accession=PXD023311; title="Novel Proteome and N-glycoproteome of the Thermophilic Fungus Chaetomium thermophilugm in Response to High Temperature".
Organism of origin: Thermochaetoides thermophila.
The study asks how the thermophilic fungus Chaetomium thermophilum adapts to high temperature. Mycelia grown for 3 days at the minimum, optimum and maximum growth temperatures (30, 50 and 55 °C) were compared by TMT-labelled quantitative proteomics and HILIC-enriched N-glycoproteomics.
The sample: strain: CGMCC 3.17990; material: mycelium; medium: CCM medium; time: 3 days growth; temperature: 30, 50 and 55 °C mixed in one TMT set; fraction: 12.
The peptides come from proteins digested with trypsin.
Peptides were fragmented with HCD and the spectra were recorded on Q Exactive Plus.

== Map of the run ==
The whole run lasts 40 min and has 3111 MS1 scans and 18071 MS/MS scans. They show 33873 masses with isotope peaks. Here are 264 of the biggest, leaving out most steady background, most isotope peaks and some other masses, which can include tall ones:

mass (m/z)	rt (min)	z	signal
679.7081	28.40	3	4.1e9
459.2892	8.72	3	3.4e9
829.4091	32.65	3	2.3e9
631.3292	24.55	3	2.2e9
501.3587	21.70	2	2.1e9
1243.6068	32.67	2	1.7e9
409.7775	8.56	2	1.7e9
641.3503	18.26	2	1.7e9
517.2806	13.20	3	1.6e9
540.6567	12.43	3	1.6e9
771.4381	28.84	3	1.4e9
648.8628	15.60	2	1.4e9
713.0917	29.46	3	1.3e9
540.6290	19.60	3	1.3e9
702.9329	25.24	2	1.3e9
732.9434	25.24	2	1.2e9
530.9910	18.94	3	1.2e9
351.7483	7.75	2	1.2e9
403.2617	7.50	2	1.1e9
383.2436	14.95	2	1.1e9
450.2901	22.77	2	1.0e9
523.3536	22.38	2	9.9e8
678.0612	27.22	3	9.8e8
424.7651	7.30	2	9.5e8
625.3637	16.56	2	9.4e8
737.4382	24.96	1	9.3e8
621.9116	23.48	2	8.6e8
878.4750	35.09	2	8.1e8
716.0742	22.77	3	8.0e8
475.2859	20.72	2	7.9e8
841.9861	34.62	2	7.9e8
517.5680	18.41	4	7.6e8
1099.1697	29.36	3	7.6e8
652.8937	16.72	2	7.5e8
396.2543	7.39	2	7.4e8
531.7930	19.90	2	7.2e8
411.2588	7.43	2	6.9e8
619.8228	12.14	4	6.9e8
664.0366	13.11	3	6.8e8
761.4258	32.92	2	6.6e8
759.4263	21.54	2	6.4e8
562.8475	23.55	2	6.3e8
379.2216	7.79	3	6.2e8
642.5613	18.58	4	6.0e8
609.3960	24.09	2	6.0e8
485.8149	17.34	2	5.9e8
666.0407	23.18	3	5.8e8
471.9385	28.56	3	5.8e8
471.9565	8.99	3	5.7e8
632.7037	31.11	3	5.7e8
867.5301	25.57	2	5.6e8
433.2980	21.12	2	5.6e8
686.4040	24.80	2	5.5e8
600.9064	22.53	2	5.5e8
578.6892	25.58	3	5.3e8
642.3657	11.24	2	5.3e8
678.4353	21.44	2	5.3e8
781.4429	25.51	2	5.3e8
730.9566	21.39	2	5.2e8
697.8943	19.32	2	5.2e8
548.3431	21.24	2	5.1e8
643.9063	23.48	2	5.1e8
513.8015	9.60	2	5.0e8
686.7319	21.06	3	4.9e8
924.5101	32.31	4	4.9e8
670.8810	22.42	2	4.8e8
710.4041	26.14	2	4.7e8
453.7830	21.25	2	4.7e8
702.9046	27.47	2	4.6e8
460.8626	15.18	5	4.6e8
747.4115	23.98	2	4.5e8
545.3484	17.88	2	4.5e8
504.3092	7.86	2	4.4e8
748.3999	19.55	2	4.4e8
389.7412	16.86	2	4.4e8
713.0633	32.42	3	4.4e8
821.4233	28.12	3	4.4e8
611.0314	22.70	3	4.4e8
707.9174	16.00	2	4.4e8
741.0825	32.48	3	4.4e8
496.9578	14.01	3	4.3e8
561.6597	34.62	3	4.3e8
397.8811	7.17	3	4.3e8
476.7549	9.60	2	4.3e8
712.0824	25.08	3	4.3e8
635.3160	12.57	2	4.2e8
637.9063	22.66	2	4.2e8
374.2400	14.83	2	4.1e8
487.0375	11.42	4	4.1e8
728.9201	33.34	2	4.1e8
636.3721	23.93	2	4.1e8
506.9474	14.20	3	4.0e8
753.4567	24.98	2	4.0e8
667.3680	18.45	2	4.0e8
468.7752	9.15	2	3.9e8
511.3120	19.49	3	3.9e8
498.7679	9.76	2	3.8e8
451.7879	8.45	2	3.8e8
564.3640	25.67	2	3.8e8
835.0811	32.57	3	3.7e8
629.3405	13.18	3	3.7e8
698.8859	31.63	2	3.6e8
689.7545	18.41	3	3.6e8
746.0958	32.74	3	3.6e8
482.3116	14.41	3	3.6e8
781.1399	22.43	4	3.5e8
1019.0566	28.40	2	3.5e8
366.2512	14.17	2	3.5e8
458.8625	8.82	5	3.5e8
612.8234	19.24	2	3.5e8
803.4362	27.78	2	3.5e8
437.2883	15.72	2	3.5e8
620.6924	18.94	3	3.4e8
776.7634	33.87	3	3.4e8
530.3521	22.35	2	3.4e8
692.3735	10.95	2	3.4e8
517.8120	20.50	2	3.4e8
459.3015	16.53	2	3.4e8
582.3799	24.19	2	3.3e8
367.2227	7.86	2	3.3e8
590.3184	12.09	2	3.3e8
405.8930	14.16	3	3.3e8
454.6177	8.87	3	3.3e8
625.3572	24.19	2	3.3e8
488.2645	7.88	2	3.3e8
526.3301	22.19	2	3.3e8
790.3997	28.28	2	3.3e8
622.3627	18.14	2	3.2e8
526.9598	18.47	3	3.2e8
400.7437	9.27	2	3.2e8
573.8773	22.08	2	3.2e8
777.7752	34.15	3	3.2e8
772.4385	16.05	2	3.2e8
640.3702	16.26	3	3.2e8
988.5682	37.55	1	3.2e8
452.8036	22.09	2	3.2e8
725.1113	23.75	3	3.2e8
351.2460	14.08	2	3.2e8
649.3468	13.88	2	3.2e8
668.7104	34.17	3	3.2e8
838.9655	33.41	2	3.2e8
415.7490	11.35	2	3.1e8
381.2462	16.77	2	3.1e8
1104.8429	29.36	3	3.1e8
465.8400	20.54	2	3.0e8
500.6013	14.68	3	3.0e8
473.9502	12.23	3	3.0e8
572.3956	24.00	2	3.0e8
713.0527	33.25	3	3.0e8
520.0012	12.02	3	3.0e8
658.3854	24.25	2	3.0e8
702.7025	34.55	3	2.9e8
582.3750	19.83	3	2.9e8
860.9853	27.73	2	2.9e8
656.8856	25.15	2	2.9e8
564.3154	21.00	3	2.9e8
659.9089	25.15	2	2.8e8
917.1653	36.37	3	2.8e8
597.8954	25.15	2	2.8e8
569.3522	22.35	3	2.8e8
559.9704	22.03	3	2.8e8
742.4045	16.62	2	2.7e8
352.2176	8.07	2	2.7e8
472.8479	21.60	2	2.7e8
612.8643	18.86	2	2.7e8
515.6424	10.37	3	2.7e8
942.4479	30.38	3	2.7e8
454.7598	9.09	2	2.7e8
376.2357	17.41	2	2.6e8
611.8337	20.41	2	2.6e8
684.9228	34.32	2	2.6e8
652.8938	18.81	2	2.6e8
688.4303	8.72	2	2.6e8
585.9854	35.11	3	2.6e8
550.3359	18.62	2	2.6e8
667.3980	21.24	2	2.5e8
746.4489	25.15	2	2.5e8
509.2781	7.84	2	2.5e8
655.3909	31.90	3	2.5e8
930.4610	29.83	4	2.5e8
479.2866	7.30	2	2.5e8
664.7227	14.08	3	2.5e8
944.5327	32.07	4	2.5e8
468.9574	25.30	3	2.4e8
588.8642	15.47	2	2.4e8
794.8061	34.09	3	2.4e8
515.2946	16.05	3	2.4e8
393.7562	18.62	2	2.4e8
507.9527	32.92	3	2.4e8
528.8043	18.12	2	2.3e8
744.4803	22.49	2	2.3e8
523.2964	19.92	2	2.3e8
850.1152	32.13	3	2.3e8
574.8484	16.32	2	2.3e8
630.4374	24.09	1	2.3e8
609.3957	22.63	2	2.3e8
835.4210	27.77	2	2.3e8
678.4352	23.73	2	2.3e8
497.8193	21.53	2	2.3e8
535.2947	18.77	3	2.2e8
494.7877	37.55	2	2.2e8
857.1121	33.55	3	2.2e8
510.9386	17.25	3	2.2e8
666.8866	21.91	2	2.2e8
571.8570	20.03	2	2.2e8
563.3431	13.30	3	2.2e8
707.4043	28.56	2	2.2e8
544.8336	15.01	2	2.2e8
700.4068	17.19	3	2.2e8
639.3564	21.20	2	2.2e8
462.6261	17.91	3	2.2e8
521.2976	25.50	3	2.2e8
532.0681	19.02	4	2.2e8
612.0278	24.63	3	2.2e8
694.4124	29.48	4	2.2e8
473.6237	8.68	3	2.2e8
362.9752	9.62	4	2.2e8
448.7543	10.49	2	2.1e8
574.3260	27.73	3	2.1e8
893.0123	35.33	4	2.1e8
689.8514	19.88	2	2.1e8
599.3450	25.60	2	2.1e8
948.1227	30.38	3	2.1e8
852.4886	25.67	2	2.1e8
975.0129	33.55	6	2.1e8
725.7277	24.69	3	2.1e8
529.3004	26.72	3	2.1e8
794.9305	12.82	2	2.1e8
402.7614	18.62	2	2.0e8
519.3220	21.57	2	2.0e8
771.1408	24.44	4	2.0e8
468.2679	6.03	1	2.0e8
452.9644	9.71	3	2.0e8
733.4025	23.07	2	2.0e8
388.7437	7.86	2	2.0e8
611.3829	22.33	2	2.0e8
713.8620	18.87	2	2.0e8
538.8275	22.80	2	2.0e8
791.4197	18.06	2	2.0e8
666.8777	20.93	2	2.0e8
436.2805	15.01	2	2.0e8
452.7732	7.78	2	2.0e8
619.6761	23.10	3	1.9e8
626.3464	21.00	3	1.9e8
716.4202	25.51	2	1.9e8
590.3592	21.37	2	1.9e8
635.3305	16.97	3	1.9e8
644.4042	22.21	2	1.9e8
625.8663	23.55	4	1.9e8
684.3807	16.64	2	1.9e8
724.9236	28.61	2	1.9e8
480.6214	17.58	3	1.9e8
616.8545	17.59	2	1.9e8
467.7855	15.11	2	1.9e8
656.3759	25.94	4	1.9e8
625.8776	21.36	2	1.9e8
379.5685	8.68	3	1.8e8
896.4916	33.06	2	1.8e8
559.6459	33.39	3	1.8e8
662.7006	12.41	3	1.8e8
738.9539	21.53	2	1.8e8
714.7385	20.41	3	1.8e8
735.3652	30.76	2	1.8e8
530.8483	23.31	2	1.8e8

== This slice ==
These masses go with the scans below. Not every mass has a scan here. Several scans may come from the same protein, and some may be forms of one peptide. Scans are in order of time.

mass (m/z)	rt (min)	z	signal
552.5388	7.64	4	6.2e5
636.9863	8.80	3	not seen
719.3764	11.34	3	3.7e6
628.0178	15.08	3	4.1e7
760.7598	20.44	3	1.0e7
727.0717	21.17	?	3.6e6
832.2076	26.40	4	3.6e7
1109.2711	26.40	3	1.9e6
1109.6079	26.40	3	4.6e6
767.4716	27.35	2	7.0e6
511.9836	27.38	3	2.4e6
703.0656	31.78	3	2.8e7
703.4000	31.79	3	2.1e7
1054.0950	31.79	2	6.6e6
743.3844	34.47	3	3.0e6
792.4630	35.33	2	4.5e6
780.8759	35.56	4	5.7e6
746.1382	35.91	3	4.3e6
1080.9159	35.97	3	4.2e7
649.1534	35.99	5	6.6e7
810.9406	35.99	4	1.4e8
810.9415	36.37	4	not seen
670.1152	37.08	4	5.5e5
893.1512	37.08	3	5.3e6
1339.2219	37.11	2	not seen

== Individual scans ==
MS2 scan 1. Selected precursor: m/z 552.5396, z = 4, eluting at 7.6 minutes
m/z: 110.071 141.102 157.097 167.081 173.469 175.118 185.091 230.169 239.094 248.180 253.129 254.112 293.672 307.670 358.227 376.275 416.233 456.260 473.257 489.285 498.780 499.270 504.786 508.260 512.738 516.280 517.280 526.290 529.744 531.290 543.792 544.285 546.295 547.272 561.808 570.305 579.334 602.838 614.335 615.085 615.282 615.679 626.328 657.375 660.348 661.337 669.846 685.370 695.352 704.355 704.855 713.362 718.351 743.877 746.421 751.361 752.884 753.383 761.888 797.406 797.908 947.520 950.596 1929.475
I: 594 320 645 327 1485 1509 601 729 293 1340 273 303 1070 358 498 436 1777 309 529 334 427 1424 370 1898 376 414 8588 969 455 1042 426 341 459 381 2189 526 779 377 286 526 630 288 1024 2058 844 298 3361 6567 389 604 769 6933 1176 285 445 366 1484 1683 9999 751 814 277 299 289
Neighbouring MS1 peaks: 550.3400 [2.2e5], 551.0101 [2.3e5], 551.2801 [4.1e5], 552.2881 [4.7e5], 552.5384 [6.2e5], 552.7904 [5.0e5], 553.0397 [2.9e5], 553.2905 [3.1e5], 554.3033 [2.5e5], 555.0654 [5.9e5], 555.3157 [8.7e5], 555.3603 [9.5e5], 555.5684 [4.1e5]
Sequence: [TMT6plex]-ADTPAPSSEASTQRPGHIR [0.99]
Annotation:
H immonium 110.07
internal-PS-CO 157.10
internal-PS-H2O 167.08
y1 175.12
internal-PS 185.09
tag ion 230.17
b2 416.23
a3 489.29
b3-H2O 499.27
y14+++ 508.26
b3 517.28
y9++ 526.29
y10++ 561.81
y5 579.33
b4 614.34
y11++ 626.33
a5 657.38
y12-NH3++ 661.34
y12++ 669.85
b5 685.37
y13-H2O++ 704.36
y13-H2O++ M+1 704.86
y13++ 713.36
y14-H2O++ 752.88
y14-H2O++ M+1 753.38
y14++ 761.89
y15++ 797.41
y15++ M+1 797.91
y8-NH3 947.52

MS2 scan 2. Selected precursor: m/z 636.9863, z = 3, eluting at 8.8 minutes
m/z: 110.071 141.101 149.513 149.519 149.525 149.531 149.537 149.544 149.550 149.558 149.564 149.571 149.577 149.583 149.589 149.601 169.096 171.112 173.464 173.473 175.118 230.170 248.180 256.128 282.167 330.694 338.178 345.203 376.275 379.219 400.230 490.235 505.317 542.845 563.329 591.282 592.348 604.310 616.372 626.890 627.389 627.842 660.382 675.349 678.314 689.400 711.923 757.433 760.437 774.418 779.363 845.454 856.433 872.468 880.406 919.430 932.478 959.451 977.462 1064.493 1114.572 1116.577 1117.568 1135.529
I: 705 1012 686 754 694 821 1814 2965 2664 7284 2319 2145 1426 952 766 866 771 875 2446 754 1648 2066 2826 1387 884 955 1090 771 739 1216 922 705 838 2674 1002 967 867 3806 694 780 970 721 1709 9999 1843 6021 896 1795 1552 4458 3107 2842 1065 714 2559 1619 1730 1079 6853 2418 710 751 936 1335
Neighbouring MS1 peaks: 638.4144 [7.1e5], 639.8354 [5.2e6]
Sequence: [TMT6plex]-TGSEAVASPTTSTNSNR [0.99]
Annotation:
y1 175.12
tag ion 230.17
internal-ASP 256.13
y4 490.24
y5 591.28
b4 604.31
b5 675.35
y6 678.31
b6 774.42
y7 779.36
b7 845.45
y8 880.41
b8 932.48
y9-H2O 959.45
y9 977.46
y10 1064.49
y11 1135.53

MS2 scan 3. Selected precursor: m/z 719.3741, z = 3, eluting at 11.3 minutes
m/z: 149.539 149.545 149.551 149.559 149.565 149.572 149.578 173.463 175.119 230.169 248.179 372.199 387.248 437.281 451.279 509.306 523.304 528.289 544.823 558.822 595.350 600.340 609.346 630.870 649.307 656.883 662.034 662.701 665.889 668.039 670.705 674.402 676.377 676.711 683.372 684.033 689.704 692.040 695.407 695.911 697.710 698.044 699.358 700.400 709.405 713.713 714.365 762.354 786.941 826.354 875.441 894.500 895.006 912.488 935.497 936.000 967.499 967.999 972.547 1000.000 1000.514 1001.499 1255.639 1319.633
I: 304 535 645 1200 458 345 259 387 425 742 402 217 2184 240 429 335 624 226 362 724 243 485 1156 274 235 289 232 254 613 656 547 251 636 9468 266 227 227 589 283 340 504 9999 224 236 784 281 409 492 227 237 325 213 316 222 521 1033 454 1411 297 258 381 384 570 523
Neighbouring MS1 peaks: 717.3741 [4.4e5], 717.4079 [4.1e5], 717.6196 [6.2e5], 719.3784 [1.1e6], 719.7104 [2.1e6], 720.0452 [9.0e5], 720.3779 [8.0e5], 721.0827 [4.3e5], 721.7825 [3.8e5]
Sequence: [TMT6plex]-AK[TMT6plex]DGAGSATLSM[Oxidation]AM[Oxidation]AGAR [0.90]
Annotation:
y1 175.12
tag ion 230.17
b3++ 387.25
b5++ 451.28
b7++ 523.30
y6-CH4SO 528.29
b8++ 558.82
b9-H2O++ 600.34
b9++ 609.35
b10-H2O++ 656.88
b10++ 665.89
precursor-CH4SO+++ 698.04
b11-H2O++ 700.40
b11++ 709.41
y8-CH4SO 762.35
y8 826.35
y9-CH4SO 875.44
y15-CH4SO 1319.63

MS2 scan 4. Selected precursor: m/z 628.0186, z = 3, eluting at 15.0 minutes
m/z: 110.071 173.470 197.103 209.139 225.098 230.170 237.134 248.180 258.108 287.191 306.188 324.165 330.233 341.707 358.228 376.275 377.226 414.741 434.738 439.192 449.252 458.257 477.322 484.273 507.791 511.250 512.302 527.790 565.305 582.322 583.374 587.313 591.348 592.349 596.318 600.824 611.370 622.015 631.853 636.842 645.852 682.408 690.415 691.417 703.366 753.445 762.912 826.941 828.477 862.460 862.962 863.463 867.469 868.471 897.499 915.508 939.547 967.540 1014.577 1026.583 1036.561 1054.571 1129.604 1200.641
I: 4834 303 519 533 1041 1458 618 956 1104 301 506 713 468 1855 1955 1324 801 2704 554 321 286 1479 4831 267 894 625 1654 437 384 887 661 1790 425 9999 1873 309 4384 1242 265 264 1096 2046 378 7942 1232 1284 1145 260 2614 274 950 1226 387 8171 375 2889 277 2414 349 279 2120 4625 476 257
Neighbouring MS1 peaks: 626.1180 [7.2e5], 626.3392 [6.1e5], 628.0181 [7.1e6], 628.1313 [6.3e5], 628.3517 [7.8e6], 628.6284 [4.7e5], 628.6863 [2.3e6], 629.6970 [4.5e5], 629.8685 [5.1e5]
Sequence: [TMT6plex]-GAPGVAADVSHVN[Deamidated]TK[TMT6plex] [0.99]
Annotation:
H immonium 110.07
internal-SH-CO 197.10
internal-HV-CO 209.14
internal-SH 225.10
tag ion 230.17
internal-HV 237.13
internal-AAD 258.11
b1 287.19
internal-VSH 324.17
a2 330.23
b2 358.23
y1 376.28
y5++ 414.74
internal-DVSH 439.19
y6-H2O++ 449.25
y6++ 458.26
y2 477.32
y7++ 507.79
internal-PGVAAD 511.25
b4 512.30
y8++ 565.31
a5 583.37
b11-H2O++ 587.31
y3 592.35
b11++ 596.32
y9++ 600.82
b5 611.37
precursor-H2O+++ 622.02
b12-H2O++ 636.84
b12++ 645.85
b6 682.41
y4 691.42
b13++ 703.37
b7 753.45
y13++ 762.91
y5 828.48
b8 868.47
y6-H2O 897.50
y6 915.51
a9 939.55
b9 967.54
y7 1014.58
a10 1026.58
b10-H2O 1036.56
b10 1054.57
y8 1129.60
y9 1200.64

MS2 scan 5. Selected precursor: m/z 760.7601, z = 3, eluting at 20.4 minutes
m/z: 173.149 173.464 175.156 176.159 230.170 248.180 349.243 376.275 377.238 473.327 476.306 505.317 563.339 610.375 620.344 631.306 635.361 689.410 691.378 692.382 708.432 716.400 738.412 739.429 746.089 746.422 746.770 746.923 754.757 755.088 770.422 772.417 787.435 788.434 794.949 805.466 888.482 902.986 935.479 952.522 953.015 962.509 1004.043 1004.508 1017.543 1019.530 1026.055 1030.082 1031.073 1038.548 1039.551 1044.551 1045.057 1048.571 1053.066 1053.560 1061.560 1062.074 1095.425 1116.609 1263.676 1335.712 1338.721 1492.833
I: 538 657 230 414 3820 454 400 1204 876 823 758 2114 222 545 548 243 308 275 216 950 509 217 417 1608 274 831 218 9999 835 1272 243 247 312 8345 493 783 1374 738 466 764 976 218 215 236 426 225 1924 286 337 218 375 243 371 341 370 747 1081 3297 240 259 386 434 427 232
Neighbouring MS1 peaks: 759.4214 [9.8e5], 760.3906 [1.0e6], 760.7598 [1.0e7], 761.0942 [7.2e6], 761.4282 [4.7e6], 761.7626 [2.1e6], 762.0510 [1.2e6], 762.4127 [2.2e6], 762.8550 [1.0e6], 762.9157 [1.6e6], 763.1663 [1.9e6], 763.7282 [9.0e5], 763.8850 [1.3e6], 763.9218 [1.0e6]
Sequence: [TMT6plex]-FVSEIK[TMT6plex]GTD[Carbamidomethyl]PADEK[TMT6plex] [0.55]
Annotation:
tag ion 230.17
a1 349.24
y1 376.28
b1 377.24
b2 476.31
y2 505.32
b3 563.34
b7++ 610.38
y3 620.34
y4 691.38
b4 692.38
y9++ 738.41
b9++ 746.92
precursor-H2O+++ 754.76
precursor-NH3+++ 755.09
y5-H2O 770.42
y5 788.43
y10++ 794.95
b5 805.47
b12++ 888.48
y12++ 902.99
y13++ 952.52
y13++ M+1 953.02
b9 1492.83

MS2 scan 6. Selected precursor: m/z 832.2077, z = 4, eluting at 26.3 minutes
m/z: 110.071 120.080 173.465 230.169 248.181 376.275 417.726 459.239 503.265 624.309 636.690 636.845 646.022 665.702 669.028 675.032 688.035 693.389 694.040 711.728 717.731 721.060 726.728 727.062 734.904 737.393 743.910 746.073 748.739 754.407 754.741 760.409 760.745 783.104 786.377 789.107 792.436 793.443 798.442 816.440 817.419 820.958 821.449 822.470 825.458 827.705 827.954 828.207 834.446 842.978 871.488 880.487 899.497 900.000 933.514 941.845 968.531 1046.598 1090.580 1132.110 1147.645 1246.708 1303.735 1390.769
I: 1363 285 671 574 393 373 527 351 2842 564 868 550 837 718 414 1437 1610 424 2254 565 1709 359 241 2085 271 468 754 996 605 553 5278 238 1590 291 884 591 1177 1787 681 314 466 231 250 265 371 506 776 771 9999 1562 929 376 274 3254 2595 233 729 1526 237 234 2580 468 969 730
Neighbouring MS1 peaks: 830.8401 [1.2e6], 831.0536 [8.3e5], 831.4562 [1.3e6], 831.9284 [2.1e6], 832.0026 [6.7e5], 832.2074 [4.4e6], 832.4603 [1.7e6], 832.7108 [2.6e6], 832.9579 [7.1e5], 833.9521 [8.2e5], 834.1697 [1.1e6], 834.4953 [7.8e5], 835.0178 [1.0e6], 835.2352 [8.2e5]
Sequence: [TMT6plex]-GTDPADEK[TMT6plex]ITVVGGHSGVTIVPLFSQSR [0.99]
Annotation:
H immonium 110.07
F immonium 120.08
tag ion 230.17
y7++ 417.73
b3 503.27
y5 624.31
b8++ 636.85
b15+++ 646.02
b16+++ 675.03
b9++ 693.39
b17+++ 694.04
b18+++ 727.06
b10-H2O++ 734.90
y6 737.39
b10++ 743.91
b19+++ 760.75
b6 786.38
b11++ 793.44
b20+++ 798.44
y7-H2O 816.44
y7-NH3 817.42
precursor-H2O++++ 827.71
precursor-NH3++++ 827.95
precursor-NH3++++ M+1 828.21
y7 834.45
b12++ 842.98
b13++ 871.49
b14++ 900.00
y8 933.51
b15++ 968.53
y9 1046.60
b19-NH3++ 1132.11
y10 1147.65
y11 1246.71
y12 1303.74
y13 1390.77

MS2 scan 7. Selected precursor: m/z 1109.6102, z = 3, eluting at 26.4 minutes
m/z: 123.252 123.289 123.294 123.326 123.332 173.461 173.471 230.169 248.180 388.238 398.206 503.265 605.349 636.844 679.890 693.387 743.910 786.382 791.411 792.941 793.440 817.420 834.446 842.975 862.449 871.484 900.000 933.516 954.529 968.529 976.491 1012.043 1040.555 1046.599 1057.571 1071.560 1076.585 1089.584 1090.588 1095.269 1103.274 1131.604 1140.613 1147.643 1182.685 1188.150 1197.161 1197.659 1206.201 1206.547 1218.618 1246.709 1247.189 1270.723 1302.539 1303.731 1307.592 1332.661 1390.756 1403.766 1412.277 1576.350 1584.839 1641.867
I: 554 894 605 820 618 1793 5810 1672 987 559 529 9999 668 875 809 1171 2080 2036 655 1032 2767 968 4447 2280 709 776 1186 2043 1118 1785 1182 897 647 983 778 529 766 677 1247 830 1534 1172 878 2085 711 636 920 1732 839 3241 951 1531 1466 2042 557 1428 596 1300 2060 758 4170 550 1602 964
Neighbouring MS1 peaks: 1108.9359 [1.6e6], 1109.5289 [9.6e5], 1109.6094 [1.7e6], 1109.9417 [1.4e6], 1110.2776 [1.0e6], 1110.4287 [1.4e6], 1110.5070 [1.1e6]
Sequence: [TMT6plex]-GTDPADEK[TMT6plex]ITVVGGHSGVTIVPLFSQSR as its M+1 isotope [0.99]
Annotation:
tag ion 230.17
b2 388.24
b3 503.27
b8++ 636.84
b9++ 693.39
b10++ 743.91
b6 786.38
b11++ 793.44
y7-NH3 817.42
y7 834.45
b12++ 842.98
b13++ 871.48
b14++ 900.00
y8 933.52
b15++ 968.53
b16++ 1012.04
b17++ 1040.56
y9 1046.60
precursor-H2O+++ 1103.27
b19-H2O++ 1131.60
b19++ 1140.61
y10 1147.64
b20-H2O++ 1188.15
b20++ 1197.16
b20++ M+1 1197.66
y21++ 1206.20
y11 1246.71
y22++ 1270.72
y12 1303.73
y13 1390.76
y25-NH3++ 1403.77
y25++ 1412.28
b27++ 1576.35
y15 1584.84
y16 1641.87

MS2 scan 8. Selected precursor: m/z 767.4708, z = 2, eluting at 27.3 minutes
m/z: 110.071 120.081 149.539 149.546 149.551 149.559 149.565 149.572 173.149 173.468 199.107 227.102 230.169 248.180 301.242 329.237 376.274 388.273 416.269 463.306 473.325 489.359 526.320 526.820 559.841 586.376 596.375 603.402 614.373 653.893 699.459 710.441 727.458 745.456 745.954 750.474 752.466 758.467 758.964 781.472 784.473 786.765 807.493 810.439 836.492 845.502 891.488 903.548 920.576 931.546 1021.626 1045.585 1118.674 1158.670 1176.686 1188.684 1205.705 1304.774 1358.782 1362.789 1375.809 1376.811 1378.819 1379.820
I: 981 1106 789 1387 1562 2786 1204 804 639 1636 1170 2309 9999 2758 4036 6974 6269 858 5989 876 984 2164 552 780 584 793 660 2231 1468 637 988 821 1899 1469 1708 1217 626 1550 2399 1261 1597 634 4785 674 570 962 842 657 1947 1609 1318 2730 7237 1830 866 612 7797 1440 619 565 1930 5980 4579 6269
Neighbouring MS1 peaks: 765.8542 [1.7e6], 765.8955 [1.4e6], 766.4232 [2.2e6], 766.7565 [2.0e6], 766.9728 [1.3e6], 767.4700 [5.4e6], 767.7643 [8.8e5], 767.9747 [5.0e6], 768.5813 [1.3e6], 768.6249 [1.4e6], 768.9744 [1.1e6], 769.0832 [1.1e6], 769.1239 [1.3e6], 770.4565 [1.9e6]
Sequence: [TMT6plex]-VSPTLGFNIK[TMT6plex] [0.99]
Annotation:
F immonium 120.08
internal-PT 199.11
tag ion 230.17
a1 301.24
b1 329.24
y1 376.27
a2 388.27
b2 416.27
y2 489.36
y8++ 559.84
y3-NH3 586.38
y3 603.40
b4 614.37
a5 699.46
b5 727.46
y4 750.47
precursor-H2O++ 758.47
precursor-NH3++ 758.96
b6 784.47
y5 807.49
y6-NH3 903.55
y6 920.58
b7 931.55
y7 1021.63
b8 1045.59
y8 1118.67
b9 1158.67
y9-NH3 1188.68
y9 1205.71

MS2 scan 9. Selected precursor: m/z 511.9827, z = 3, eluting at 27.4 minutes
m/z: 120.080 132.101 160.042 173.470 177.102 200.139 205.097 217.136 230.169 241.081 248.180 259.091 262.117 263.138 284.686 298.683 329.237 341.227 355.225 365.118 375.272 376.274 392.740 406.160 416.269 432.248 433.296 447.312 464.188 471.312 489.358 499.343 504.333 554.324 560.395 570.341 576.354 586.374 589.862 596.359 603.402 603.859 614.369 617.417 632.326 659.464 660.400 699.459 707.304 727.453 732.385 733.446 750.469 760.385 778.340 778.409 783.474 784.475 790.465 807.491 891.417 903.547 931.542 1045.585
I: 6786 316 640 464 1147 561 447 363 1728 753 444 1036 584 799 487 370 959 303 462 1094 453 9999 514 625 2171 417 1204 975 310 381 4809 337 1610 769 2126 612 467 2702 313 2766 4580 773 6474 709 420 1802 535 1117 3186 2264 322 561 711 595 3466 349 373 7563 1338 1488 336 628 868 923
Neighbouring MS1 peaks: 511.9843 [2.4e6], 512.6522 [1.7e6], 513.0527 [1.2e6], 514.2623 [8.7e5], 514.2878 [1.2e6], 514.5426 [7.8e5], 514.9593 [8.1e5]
Same neutral mass as scan 8, at another charge and at about the same time. Shared peaks include scan 8's b6, b7, b8, y1, y2, y3, y4 and y5.
Sequence: [TMT6plex]-VSPTLGFNIK[TMT6plex] [0.99]
Annotation:
F immonium 120.08
internal-GF-CO 177.10
internal-GF 205.10
tag ion 230.17
internal-FN 262.12
b1 329.24
y1 376.27
b2 416.27
y2 489.36
y3-NH3 586.37
b4-H2O 596.36
y3 603.40
b4 614.37
a5 699.46
b5 727.45
y4-NH3 733.45
y4 750.47
b6 784.48
y5-NH3 790.47
y5 807.49
y6-NH3 903.55
b7 931.54
b8 1045.59

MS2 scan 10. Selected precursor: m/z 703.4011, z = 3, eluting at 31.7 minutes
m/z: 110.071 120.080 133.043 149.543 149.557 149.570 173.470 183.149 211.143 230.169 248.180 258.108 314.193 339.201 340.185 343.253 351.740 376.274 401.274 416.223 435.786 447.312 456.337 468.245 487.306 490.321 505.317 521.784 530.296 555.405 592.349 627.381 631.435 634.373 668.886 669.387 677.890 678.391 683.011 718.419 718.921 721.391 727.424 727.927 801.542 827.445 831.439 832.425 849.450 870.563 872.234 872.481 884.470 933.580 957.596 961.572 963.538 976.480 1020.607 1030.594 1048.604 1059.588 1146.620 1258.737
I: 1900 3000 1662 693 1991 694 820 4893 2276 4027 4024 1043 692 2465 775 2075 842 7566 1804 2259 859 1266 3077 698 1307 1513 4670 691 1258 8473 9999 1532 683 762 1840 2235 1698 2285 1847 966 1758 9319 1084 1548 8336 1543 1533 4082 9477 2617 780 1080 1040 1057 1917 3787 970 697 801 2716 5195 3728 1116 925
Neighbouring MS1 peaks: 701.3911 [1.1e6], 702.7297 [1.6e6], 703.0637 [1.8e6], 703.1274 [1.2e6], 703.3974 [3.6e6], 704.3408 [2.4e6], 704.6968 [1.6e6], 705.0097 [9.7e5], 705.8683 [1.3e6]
Sequence: [TMT6plex]-IIVFVC[Carbamidomethyl]SPIQESEK[TMT6plex] as its M+1 isotope [0.99]
Annotation:
F immonium 120.08
C(cam) immonium 133.04
internal-PI-CO 183.15
internal-PI 211.14
tag ion 230.17
internal-QE 258.11
internal-PIQ 339.20
b1 343.25
y1 376.27
y5-H2O++ 416.22
b2 456.34
internal-PIQE 468.25
y2-H2O 487.31
y2 505.32
y7-NH3++ 521.78
y7++ 530.30
b3 555.41
y3 592.35
y4 721.39
b5 801.54
y5-H2O 831.44
y5-NH3 832.43
y5 849.45
a6 933.58
b6 961.57
a7 1020.61
b7-H2O 1030.59
b7 1048.60
y7 1059.59
y8 1146.62
b9 1258.74

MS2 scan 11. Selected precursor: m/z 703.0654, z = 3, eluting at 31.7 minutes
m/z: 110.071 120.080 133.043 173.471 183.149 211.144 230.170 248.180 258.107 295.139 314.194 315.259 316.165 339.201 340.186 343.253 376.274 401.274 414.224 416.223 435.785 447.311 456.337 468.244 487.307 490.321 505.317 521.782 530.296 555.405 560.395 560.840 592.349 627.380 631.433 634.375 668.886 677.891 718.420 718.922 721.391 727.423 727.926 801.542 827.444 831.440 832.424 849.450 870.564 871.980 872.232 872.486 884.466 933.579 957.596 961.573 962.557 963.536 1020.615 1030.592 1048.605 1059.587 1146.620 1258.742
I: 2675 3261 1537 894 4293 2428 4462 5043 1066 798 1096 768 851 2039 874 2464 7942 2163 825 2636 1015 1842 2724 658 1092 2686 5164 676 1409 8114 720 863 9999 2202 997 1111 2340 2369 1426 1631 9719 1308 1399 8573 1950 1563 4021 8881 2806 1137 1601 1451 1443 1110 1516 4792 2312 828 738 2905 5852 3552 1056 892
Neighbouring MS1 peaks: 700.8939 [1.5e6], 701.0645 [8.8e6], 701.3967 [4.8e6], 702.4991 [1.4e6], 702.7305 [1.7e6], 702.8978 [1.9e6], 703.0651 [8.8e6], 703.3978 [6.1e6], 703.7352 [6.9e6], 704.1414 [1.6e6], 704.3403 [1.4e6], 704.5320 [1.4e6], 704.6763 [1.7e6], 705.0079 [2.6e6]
Sequence: [TMT6plex]-IIVFVC[Carbamidomethyl]SPIQESEK[TMT6plex] [0.99]
Annotation:
F immonium 120.08
C(cam) immonium 133.04
internal-PI-CO 183.15
internal-PI 211.14
tag ion 230.17
internal-QE 258.11
a1 315.26
internal-PIQ 339.20
b1 343.25
y1 376.27
y5-H2O++ 416.22
b2 456.34
internal-PIQE 468.24
y2-H2O 487.31
y2 505.32
y7-NH3++ 521.78
y7++ 530.30
b3 555.41
y3 592.35
y4 721.39
b5 801.54
y5-H2O 831.44
y5-NH3 832.42
y5 849.45
a6 933.58
b6 961.57
a7 1020.62
b7-H2O 1030.59
b7 1048.61
y7 1059.59
y8 1146.62
b9 1258.74

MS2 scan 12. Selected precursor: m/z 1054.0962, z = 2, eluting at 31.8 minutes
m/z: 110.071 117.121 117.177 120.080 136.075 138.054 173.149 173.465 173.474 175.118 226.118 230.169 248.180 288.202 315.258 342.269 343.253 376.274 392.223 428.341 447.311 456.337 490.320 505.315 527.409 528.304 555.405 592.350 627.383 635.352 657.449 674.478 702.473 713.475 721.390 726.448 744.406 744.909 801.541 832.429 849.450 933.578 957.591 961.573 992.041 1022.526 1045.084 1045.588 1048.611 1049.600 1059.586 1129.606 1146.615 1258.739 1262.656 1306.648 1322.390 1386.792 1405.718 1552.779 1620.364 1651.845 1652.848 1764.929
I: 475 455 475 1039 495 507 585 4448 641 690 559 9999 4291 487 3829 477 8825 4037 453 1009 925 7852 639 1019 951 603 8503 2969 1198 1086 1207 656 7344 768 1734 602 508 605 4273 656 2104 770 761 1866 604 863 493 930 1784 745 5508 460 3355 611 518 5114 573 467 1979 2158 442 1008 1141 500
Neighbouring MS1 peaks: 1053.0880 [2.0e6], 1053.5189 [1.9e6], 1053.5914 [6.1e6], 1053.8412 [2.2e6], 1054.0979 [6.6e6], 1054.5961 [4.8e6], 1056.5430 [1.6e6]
Same neutral mass as scan 11, in a different charge state and at about the same time. The peaks in common include that scan's b9, y1, y2, y3, y4, y5, y7 and y8.
Sequence: [TMT6plex]-IIVFVC[Carbamidomethyl]SPIQESEK[TMT6plex] [0.99]
Annotation:
F immonium 120.08
tag ion 230.17
a1 315.26
b1 343.25
y1 376.27
a2 428.34
b2 456.34
y2 505.32
a3 527.41
b3 555.41
y3 592.35
a4 674.48
b4 702.47
y4 721.39
b5 801.54
y5-NH3 832.43
y5 849.45
a6 933.58
b6 961.57
precursor-H2O++ 1045.08
precursor-NH3++ 1045.59
b7 1048.61
y7 1059.59
y8 1146.62
b9 1258.74
y9 1306.65
b10 1386.79
y10 1405.72
y11 1552.78
y12 1651.85
y12 M+1 1652.85
y13 1764.93

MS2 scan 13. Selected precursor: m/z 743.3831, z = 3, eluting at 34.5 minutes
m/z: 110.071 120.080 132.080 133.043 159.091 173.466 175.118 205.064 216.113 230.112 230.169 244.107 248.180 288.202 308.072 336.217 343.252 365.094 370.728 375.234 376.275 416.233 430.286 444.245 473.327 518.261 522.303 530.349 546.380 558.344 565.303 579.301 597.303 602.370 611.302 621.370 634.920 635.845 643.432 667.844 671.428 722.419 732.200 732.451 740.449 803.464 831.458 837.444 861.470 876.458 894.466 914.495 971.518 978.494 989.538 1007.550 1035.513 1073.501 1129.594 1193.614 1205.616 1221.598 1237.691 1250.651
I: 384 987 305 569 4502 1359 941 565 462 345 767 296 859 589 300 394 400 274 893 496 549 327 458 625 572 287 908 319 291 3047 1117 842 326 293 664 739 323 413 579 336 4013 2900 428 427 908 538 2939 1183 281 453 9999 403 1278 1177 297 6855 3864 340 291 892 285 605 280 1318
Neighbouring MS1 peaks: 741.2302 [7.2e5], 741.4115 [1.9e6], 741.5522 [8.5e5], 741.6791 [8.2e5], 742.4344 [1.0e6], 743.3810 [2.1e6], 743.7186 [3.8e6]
Sequence: [TMT6plex]-LSQLC[Carbamidomethyl]M[Oxidation]GWLGDTVFSIR [0.99]
Annotation:
F immonium 120.08
C(cam) immonium 133.04
W immonium 159.09
y1 175.12
internal-M[Oxidation]G 205.06
internal-GW-CO 216.11
tag ion 230.17
internal-GW 244.11
y2 288.20
internal-C[Carbamidomethyl]M[Oxidation] 308.07
b1 343.25
internal-C[Carbamidomethyl]M[Oxidation]G 365.09
y3 375.23
b2 430.29
y4 522.30
a3 530.35
b3 558.34
y5 621.37
a4 643.43
b4 671.43
y6 722.42
a5 803.46
b5 831.46
y7 837.44
y8-H2O 876.46
y8 894.47
b6-CH4SO 914.50
b7-CH4SO 971.52
b6 978.49
y9-H2O 989.54
y9 1007.55
b7 1035.51
b8 1221.60
y11 1250.65

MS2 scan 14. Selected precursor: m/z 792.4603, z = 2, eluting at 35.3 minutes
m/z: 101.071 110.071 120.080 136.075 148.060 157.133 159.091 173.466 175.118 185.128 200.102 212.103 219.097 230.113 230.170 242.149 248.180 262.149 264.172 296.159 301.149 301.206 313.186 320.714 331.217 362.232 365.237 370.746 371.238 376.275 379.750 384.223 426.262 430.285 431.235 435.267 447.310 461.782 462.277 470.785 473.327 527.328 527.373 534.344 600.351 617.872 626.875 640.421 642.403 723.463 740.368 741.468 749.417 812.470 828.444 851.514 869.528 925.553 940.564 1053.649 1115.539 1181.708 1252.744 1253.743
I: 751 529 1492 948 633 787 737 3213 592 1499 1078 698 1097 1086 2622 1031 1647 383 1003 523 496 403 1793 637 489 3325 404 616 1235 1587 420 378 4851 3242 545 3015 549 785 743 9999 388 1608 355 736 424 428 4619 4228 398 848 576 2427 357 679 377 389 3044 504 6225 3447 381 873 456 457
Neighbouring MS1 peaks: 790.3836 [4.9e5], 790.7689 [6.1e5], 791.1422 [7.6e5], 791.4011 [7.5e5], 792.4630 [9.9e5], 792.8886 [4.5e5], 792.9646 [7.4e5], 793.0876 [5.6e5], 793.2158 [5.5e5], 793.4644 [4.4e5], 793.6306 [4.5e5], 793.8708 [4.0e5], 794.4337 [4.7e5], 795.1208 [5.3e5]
Sequence: [TMT6plex]-TVPLTQALQALAE [0.99]
Annotation:
Q immonium 101.07
y1 148.06
y2 219.10
tag ion 230.17
internal-TQA 301.15
internal-QAL 313.19
b1 331.22
internal-ALQA 384.22
b2 430.29
b4 640.42
b5-H2O 723.46
b5 741.47
b6-H2O 851.51
b6 869.53
b7 940.56
b8 1053.65
b9 1181.71
b10 1252.74
b10 M+1 1253.74

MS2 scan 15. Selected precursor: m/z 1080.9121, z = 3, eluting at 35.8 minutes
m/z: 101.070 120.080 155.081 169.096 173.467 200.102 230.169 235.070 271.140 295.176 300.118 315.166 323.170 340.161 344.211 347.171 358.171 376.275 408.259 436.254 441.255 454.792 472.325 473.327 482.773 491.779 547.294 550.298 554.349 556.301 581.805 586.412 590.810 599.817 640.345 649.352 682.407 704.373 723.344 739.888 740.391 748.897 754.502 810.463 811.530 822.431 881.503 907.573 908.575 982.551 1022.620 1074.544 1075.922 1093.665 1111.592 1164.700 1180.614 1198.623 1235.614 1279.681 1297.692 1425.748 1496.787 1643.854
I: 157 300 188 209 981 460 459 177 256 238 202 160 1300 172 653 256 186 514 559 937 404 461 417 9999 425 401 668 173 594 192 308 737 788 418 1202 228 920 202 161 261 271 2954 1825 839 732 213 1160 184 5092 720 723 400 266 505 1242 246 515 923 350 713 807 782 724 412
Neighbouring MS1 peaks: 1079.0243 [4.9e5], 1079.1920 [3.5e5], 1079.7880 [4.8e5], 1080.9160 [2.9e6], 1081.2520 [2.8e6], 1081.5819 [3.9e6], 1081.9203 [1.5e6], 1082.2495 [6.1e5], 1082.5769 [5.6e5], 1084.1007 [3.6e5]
Sequence: [TMT6plex]-NPLQQATESVQAFFSAQAANPGPAIPK[TMT6plex] [0.99]
Annotation:
Q immonium 101.07
F immonium 120.08
internal-PG 155.08
internal-PA 169.10
internal-QA 200.10
tag ion 230.17
internal-AQA 271.14
internal-SVQ 315.17
internal-PGPA 323.17
internal-ANPG 340.16
b1 344.21
internal-QAF 347.17
internal-SAQA 358.17
y1 376.28
internal-PGPAI 436.25
y7++ 454.79
y2 473.33
b3 554.35
y3 586.41
b4 682.41
y5 754.50
b5 810.46
b6 881.50
y7 908.58
b7 982.55
y8 1022.62
b8 1111.59
y10 1164.70
y21++ 1180.61
b9 1198.62
b10-H2O 1279.68
b10 1297.69
b11 1425.75
b12 1496.79
b13 1643.85

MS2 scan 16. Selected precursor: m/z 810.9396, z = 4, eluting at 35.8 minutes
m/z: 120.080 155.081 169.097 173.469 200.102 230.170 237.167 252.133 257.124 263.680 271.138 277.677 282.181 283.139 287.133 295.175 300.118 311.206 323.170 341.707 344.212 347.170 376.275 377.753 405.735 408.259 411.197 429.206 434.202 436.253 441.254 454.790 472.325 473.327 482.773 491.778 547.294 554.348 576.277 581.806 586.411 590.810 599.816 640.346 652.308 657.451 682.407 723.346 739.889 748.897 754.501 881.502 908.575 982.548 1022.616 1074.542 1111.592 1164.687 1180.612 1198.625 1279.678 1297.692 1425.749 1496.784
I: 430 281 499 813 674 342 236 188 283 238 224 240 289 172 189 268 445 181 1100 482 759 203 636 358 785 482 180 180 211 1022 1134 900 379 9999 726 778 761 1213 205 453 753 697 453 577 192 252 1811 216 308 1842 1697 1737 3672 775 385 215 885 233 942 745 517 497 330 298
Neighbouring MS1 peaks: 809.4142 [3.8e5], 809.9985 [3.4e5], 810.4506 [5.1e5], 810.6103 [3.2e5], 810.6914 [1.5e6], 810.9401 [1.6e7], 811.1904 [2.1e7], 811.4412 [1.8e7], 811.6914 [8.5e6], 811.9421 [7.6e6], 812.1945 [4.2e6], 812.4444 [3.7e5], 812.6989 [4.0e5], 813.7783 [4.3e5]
Same neutral mass as scan 15, at another charge and at about the same time. Recurring here: scan 15's y2, y3, y5, y7, y7++, y8, y10 and y21++.
Sequence: [TMT6plex]-NPLQQATESVQAFFSAQAANPGPAIPK[TMT6plex] [0.99]
Annotation:
F immonium 120.08
internal-PG 155.08
internal-PA 169.10
internal-QA 200.10
tag ion 230.17
y2++ 237.17
internal-PGP 252.13
internal-QQ 257.12
internal-AQA 271.14
internal-PAI 282.18
internal-ANP 283.14
internal-SAQ 287.13
internal-PGPA 323.17
b1 344.21
internal-QAF 347.17
y1 376.28
y5++ 377.75
internal-QQAT 429.21
internal-FSAQ 434.20
internal-PGPAI 436.25
y7++ 454.79
y2 473.33
b3 554.35
y3 586.41
y4 657.45
b4 682.41
y5 754.50
b6 881.50
y7 908.58
b7 982.55
y8 1022.62
b8 1111.59
y10 1164.69
y21++ 1180.61
b9 1198.63
b10-H2O 1279.68
b10 1297.69
b11 1425.75
b12 1496.78

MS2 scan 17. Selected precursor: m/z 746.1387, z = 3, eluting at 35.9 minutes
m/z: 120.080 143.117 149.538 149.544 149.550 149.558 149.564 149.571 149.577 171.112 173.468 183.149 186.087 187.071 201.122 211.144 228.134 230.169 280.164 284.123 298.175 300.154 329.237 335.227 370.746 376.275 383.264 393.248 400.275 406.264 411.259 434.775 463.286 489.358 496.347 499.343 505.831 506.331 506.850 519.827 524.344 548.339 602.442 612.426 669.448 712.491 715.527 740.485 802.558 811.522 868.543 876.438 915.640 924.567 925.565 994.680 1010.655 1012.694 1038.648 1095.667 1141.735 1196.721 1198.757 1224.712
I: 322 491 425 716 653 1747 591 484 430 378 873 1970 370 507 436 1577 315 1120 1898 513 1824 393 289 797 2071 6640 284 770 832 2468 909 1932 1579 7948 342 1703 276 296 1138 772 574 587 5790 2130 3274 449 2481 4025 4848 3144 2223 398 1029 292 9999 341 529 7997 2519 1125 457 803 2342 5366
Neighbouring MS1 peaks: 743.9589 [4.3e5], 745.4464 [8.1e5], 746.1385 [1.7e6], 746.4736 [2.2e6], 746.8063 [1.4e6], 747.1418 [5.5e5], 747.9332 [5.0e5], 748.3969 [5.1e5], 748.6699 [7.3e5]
Sequence: [TMT6plex]-VAVLGAAGGIGQ[Deamidated]PLSLLLK[TMT6plex] [0.99]
Annotation:
internal-AV-CO 143.12
internal-AV 171.11
internal-PL-CO 183.15
internal-AGG 186.09
internal-GQ[Deamidated] 187.07
internal-LS 201.12
internal-PL 211.14
internal-GGI 228.13
tag ion 230.17
internal-PLS-H2O 280.16
internal-GQ[Deamidated]P 284.12
internal-PLS 298.18
internal-IGQ[Deamidated] 300.15
b1 329.24
y1 376.28
b2 400.28
internal-PLSL 411.26
y2 489.36
b3 499.34
y7++ 506.85
internal-PLSLL 524.34
y3 602.44
b4 612.43
b5 669.45
a6 712.49
y4 715.53
b6 740.49
y5 802.56
b7 811.52
b8 868.54
y6 915.64
b9 925.57
y7-H2O 994.68
a10 1010.66
y7 1012.69
b10 1038.65
b11 1095.67
y8 1141.74
a12 1196.72
y9 1198.76
b12 1224.71

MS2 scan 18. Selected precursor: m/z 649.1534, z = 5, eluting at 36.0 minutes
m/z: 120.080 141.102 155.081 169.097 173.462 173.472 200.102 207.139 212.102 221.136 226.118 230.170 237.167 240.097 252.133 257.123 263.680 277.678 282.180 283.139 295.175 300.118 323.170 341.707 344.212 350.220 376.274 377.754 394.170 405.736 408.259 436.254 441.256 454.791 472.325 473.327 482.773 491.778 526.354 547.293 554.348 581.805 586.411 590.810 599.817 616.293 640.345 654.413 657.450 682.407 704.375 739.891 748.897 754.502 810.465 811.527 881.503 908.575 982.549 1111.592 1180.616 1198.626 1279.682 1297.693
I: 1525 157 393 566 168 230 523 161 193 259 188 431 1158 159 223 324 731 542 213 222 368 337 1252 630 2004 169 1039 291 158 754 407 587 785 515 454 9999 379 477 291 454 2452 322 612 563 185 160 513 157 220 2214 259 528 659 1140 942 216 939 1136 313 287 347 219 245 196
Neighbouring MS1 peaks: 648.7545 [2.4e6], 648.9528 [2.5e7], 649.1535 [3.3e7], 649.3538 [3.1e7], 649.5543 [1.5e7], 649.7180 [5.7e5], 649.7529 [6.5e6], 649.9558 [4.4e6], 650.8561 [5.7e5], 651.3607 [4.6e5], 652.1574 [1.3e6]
Sequence: [TMT6plex]-NPLQQATESVQAFFSAQAANPGPAIPK[TMT6plex] as its M+1 isotope [0.85]; [TMT6plex]-NPLQQATESVQAFFSAQAAN[Deamidated]PGPAIPK[TMT6plex] [0.10]
Annotation under the best match:
F immonium 120.08
internal-PA-CO 141.10
internal-PG 155.08
internal-PA 169.10
internal-QA 200.10
internal-NP 212.10
internal-GPA 226.12
tag ion 230.17
y2++ 237.17
internal-PGP 252.13
internal-QQ 257.12
internal-PAI 282.18
internal-ANP 283.14
internal-PGPA 323.17
b1 344.21
y1 376.27
y5++ 377.75
internal-PGPAI 436.25
y7++ 454.79
y2 473.33
a3 526.35
b3 554.35
y3 586.41
a4 654.41
y4 657.45
b4 682.41
y5 754.50
b5 810.47
y6 811.53
b6 881.50
y7 908.58
b7 982.55
b8 1111.59
y21++ 1180.62
b9 1198.63
b10-H2O 1279.68
b10 1297.69

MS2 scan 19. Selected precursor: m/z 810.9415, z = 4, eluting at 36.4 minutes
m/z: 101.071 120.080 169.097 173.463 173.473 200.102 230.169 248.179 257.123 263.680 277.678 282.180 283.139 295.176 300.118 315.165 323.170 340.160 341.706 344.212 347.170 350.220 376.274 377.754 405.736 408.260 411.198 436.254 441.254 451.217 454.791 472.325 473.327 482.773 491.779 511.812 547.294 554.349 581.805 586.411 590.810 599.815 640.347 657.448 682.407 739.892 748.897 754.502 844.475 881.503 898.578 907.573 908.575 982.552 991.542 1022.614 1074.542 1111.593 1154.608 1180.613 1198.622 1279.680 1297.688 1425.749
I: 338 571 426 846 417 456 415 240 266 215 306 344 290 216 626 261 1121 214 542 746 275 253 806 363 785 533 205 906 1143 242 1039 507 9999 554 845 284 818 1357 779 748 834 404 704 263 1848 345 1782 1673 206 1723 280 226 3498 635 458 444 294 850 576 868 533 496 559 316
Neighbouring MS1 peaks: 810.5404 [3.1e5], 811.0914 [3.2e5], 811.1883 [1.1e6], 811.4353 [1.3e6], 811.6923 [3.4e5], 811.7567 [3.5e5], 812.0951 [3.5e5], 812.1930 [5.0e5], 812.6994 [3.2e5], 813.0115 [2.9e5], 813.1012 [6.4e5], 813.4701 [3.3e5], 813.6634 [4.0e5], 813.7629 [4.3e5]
The same precursor as scan 16. Recurring here: scan 16's y3, y4, y5, y5++, y7, y7++, y8 and y21++.
Sequence: [TMT6plex]-NPLQQATESVQAFFSAQAANPGPAIPK[TMT6plex] [0.99]
Annotation:
Q immonium 101.07
F immonium 120.08
internal-PA 169.10
internal-QA 200.10
tag ion 230.17
internal-QQ 257.12
internal-PAI 282.18
internal-ANP 283.14
internal-SVQ 315.17
internal-PGPA 323.17
internal-ANPG 340.16
b1 344.21
internal-QAF 347.17
y1 376.27
y5++ 377.75
internal-PGPAI 436.25
y7++ 454.79
y2 473.33
y8++ 511.81
b3 554.35
y3 586.41
y4 657.45
b4 682.41
y5 754.50
b6 881.50
y7 908.58
b7 982.55
y8 1022.61
b8 1111.59
y21++ 1180.61
b9 1198.62
b10-H2O 1279.68
b10 1297.69
b11 1425.75

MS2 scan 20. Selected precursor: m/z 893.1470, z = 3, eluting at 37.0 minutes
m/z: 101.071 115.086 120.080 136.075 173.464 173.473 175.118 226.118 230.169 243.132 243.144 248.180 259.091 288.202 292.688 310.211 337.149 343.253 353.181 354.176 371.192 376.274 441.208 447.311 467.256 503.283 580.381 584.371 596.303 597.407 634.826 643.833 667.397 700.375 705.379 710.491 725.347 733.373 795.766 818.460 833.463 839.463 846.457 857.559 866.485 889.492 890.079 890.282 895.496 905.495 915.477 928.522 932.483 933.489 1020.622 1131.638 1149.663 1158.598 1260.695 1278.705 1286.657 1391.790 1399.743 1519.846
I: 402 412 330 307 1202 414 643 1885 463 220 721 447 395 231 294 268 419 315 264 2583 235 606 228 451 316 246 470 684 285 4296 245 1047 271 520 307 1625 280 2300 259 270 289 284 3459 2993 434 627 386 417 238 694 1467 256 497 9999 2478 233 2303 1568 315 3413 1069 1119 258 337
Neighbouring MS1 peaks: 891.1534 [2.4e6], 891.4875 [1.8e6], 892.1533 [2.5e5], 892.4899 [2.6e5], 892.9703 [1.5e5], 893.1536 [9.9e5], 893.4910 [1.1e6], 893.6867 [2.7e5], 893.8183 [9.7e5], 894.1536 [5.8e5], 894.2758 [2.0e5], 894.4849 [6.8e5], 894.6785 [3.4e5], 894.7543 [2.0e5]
Sequence: [TMT6plex]-IC[Carbamidomethyl]TELSPQQIEEYFIPLVIR [0.90]
Annotation:
Q immonium 101.07
F immonium 120.08
Y immonium 136.08
y1 175.12
internal-PQ 226.12
tag ion 230.17
internal-EL 243.13
internal-EE 259.09
y2 288.20
internal-PLV 310.21
b1 343.25
internal-QIE-H2O 353.18
internal-PQQ 354.18
internal-QIE 371.19
internal-SPQQ 441.21
internal-PQQI 467.26
b2 503.28
y5-NH3 580.38
internal-PQQIE 596.30
y5 597.41
a4 705.38
y6 710.49
internal-PQQIEE 725.35
b4 733.37
a5 818.46
b5 846.46
y7 857.56
a6 905.50
b6-H2O 915.48
b6 933.49
y8 1020.62
y9 1149.66
b8 1158.60
y10-H2O 1260.70
y10 1278.71
b9 1286.66
y11 1391.79
b10 1399.74
y12 1519.85

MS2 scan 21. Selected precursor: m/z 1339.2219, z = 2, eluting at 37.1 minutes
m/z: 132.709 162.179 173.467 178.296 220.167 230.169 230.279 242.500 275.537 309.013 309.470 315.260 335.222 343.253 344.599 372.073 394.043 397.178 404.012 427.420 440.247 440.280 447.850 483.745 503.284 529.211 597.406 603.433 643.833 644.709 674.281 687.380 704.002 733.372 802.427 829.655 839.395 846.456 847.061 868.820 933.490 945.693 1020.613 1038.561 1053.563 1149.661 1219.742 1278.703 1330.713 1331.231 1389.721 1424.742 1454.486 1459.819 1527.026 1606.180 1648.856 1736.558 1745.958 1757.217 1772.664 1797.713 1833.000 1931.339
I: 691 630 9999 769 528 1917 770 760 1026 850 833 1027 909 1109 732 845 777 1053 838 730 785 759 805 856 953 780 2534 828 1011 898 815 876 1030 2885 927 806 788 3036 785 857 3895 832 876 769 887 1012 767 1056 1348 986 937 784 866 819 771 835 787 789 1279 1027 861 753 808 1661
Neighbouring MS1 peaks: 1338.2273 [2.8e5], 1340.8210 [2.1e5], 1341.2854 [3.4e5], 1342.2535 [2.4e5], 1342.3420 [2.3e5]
Same neutral mass as scan 20, at another charge and at about the same time. Shared peaks include that scan's b2, b4, b5, b6, y5, y8, y9 and y10.
Sequence: [TMT6plex]-IC[Carbamidomethyl]TELSPQQIEEYFIPLVIR [0.90]
Annotation:
tag ion 230.17
a1 315.26
b1 343.25
b2 503.28
y5 597.41
b4 733.37
b5 846.46
b6 933.49
y8 1020.61
y9 1149.66
y10 1278.70
precursor-NH3++ 1330.71

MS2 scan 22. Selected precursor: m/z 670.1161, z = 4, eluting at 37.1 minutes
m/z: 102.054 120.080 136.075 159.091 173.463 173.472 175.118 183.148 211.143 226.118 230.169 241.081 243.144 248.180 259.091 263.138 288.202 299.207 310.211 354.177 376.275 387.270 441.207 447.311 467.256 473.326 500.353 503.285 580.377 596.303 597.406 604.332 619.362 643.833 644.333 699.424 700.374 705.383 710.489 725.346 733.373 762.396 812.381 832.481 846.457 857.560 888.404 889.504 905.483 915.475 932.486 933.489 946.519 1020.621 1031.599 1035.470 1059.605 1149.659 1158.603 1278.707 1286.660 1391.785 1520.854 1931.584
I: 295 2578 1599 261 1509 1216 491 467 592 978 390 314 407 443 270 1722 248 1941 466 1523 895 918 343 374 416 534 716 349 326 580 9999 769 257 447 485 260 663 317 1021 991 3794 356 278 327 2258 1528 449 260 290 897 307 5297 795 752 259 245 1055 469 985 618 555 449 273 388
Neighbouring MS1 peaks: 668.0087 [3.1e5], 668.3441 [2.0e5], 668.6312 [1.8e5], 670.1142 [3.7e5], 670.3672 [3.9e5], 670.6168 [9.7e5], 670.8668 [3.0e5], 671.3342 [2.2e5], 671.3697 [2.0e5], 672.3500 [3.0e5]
Same neutral mass as scan 21, in a different charge state and at about the same time. The peaks in common include that scan's b2, b4, b5, b6, y5, y8, y9 and y10.
Sequence: [TMT6plex]-IC[Carbamidomethyl]TELSPQQIEEYFIPLVIR [0.99]
Annotation:
E immonium 102.05
F immonium 120.08
Y immonium 136.08
y1 175.12
internal-IP-CO 183.15
internal-IP 211.14
internal-PQ 226.12
tag ion 230.17
internal-EE-H2O 241.08
internal-EE 259.09
y2 288.20
y5++ 299.21
internal-PLV 310.21
internal-PQQ 354.18
y3 387.27
internal-SPQQ 441.21
y4 500.35
b2 503.29
y5-NH3 580.38
internal-PQQIE 596.30
y5 597.41
b3 604.33
a4 705.38
y6 710.49
internal-PQQIEE 725.35
b4 733.37
b5 846.46
y7 857.56
b6-H2O 915.48
b6 933.49
y8 1020.62
y9 1149.66
b8 1158.60
y10 1278.71
b9 1286.66
y11 1391.79

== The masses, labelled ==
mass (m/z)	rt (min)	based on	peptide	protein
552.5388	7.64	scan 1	[TMT6plex]-ADTPAPSSEASTQRPGHIR	Putative ADP-ribosylation factor (G0S432)
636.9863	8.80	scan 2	[TMT6plex]-TGSEAVASPTTSTNSNR	Putative ADP-ribosylation factor (G0S432)
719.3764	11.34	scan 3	[TMT6plex]-AK[TMT6plex]DGAGSATLSM[Oxidation]AM[Oxidation]AGAR	Malate dehydrogenase (G0S4Z3)
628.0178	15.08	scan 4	[TMT6plex]-GAPGVAADVSHVN[Deamidated]TK[TMT6plex]	Malate dehydrogenase (G0S4Z3)
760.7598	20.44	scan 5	[TMT6plex]-FVSEIK[TMT6plex]GTD[Carbamidomethyl]PADEK[TMT6plex] (uncertain)	Malate dehydrogenase (G0S4Z3), if the peptide is right
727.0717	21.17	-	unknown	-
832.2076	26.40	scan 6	[TMT6plex]-GTDPADEK[TMT6plex]ITVVGGHSGVTIVPLFSQSR	Malate dehydrogenase (G0S4Z3)
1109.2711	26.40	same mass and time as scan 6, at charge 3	[TMT6plex]-GTDPADEK[TMT6plex]ITVVGGHSGVTIVPLFSQSR	Malate dehydrogenase (G0S4Z3)
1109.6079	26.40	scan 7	[TMT6plex]-GTDPADEK[TMT6plex]ITVVGGHSGVTIVPLFSQSR as its M+1 isotope	Malate dehydrogenase (G0S4Z3)
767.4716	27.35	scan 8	[TMT6plex]-VSPTLGFNIK[TMT6plex]	Putative ADP-ribosylation factor (G0S432)
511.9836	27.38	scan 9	[TMT6plex]-VSPTLGFNIK[TMT6plex]	Putative ADP-ribosylation factor (G0S432)
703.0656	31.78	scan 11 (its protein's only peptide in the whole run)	[TMT6plex]-IIVFVC[Carbamidomethyl]SPIQESEK[TMT6plex]	26S proteasome regulatory subunit-like protein (G0RZK0) (rests on one peptide)
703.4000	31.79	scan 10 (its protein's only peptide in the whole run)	[TMT6plex]-IIVFVC[Carbamidomethyl]SPIQESEK[TMT6plex] as its M+1 isotope	26S proteasome regulatory subunit-like protein (G0RZK0) (rests on one peptide)
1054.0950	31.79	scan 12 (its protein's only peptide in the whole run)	[TMT6plex]-IIVFVC[Carbamidomethyl]SPIQESEK[TMT6plex]	26S proteasome regulatory subunit-like protein (G0RZK0) (rests on one peptide)
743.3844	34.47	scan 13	[TMT6plex]-LSQLC[Carbamidomethyl]M[Oxidation]GWLGDTVFSIR	Phosphatase PP2A regulatory subunit A/Splicing factor 3B subunit 1-like HEAT repeat domain-containing protein (G0S6I9)
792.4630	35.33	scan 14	[TMT6plex]-TVPLTQALQALAE	Putative ADP-ribosylation factor (G0S432)
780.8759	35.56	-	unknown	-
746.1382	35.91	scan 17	[TMT6plex]-VAVLGAAGGIGQ[Deamidated]PLSLLLK[TMT6plex]	Malate dehydrogenase (G0S4Z3)
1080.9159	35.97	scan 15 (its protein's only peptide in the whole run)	[TMT6plex]-NPLQQATESVQAFFSAQAANPGPAIPK[TMT6plex]	Uncharacterized protein (G0S172) (rests on one peptide)
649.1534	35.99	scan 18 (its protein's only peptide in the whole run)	[TMT6plex]-NPLQQATESVQAFFSAQAANPGPAIPK[TMT6plex] as its M+1 isotope	Uncharacterized protein (G0S172) (rests on one peptide)
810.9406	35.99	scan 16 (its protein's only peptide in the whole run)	[TMT6plex]-NPLQQATESVQAFFSAQAANPGPAIPK[TMT6plex]	Uncharacterized protein (G0S172) (rests on one peptide)
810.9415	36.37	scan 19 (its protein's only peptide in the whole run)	[TMT6plex]-NPLQQATESVQAFFSAQAANPGPAIPK[TMT6plex]	Uncharacterized protein (G0S172) (rests on one peptide)
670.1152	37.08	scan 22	[TMT6plex]-IC[Carbamidomethyl]TELSPQQIEEYFIPLVIR	Phosphatase PP2A regulatory subunit A/Splicing factor 3B subunit 1-like HEAT repeat domain-containing protein (G0S6I9)
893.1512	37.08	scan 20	[TMT6plex]-IC[Carbamidomethyl]TELSPQQIEEYFIPLVIR	Phosphatase PP2A regulatory subunit A/Splicing factor 3B subunit 1-like HEAT repeat domain-containing protein (G0S6I9)
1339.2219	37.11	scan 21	[TMT6plex]-IC[Carbamidomethyl]TELSPQQIEEYFIPLVIR	Phosphatase PP2A regulatory subunit A/Splicing factor 3B subunit 1-like HEAT repeat domain-containing protein (G0S6I9)

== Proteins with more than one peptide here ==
- Scans 1, 2, 8, 9 and 14: 4 peptides of Putative ADP-ribosylation factor (CTHT_0022370, G0S432, Chaetomium thermophilum). These scans cover residues 42-51, 844-860, 870-888 and 1789-1801 of its 1801 residues.
- Scans 3, 4, 6, 7 and 17: 4 peptides of Malate dehydrogenase (CTHT_0032190, G0S4Z3, Chaetomium thermophilum). These scans cover residues 22-40, 55-69, 182-209 and 233-250 of its 336 residues. Scan 5 may belong here too.
- Scans 13, 20, 21 and 22: 2 peptides of Phosphatase PP2A regulatory subunit A/Splicing factor 3B subunit 1-like HEAT repeat domain-containing protein (CTHT_0026380, G0S6I9, Chaetomium thermophilum). These scans cover residues 115-134 and 430-446 of its 612 residues.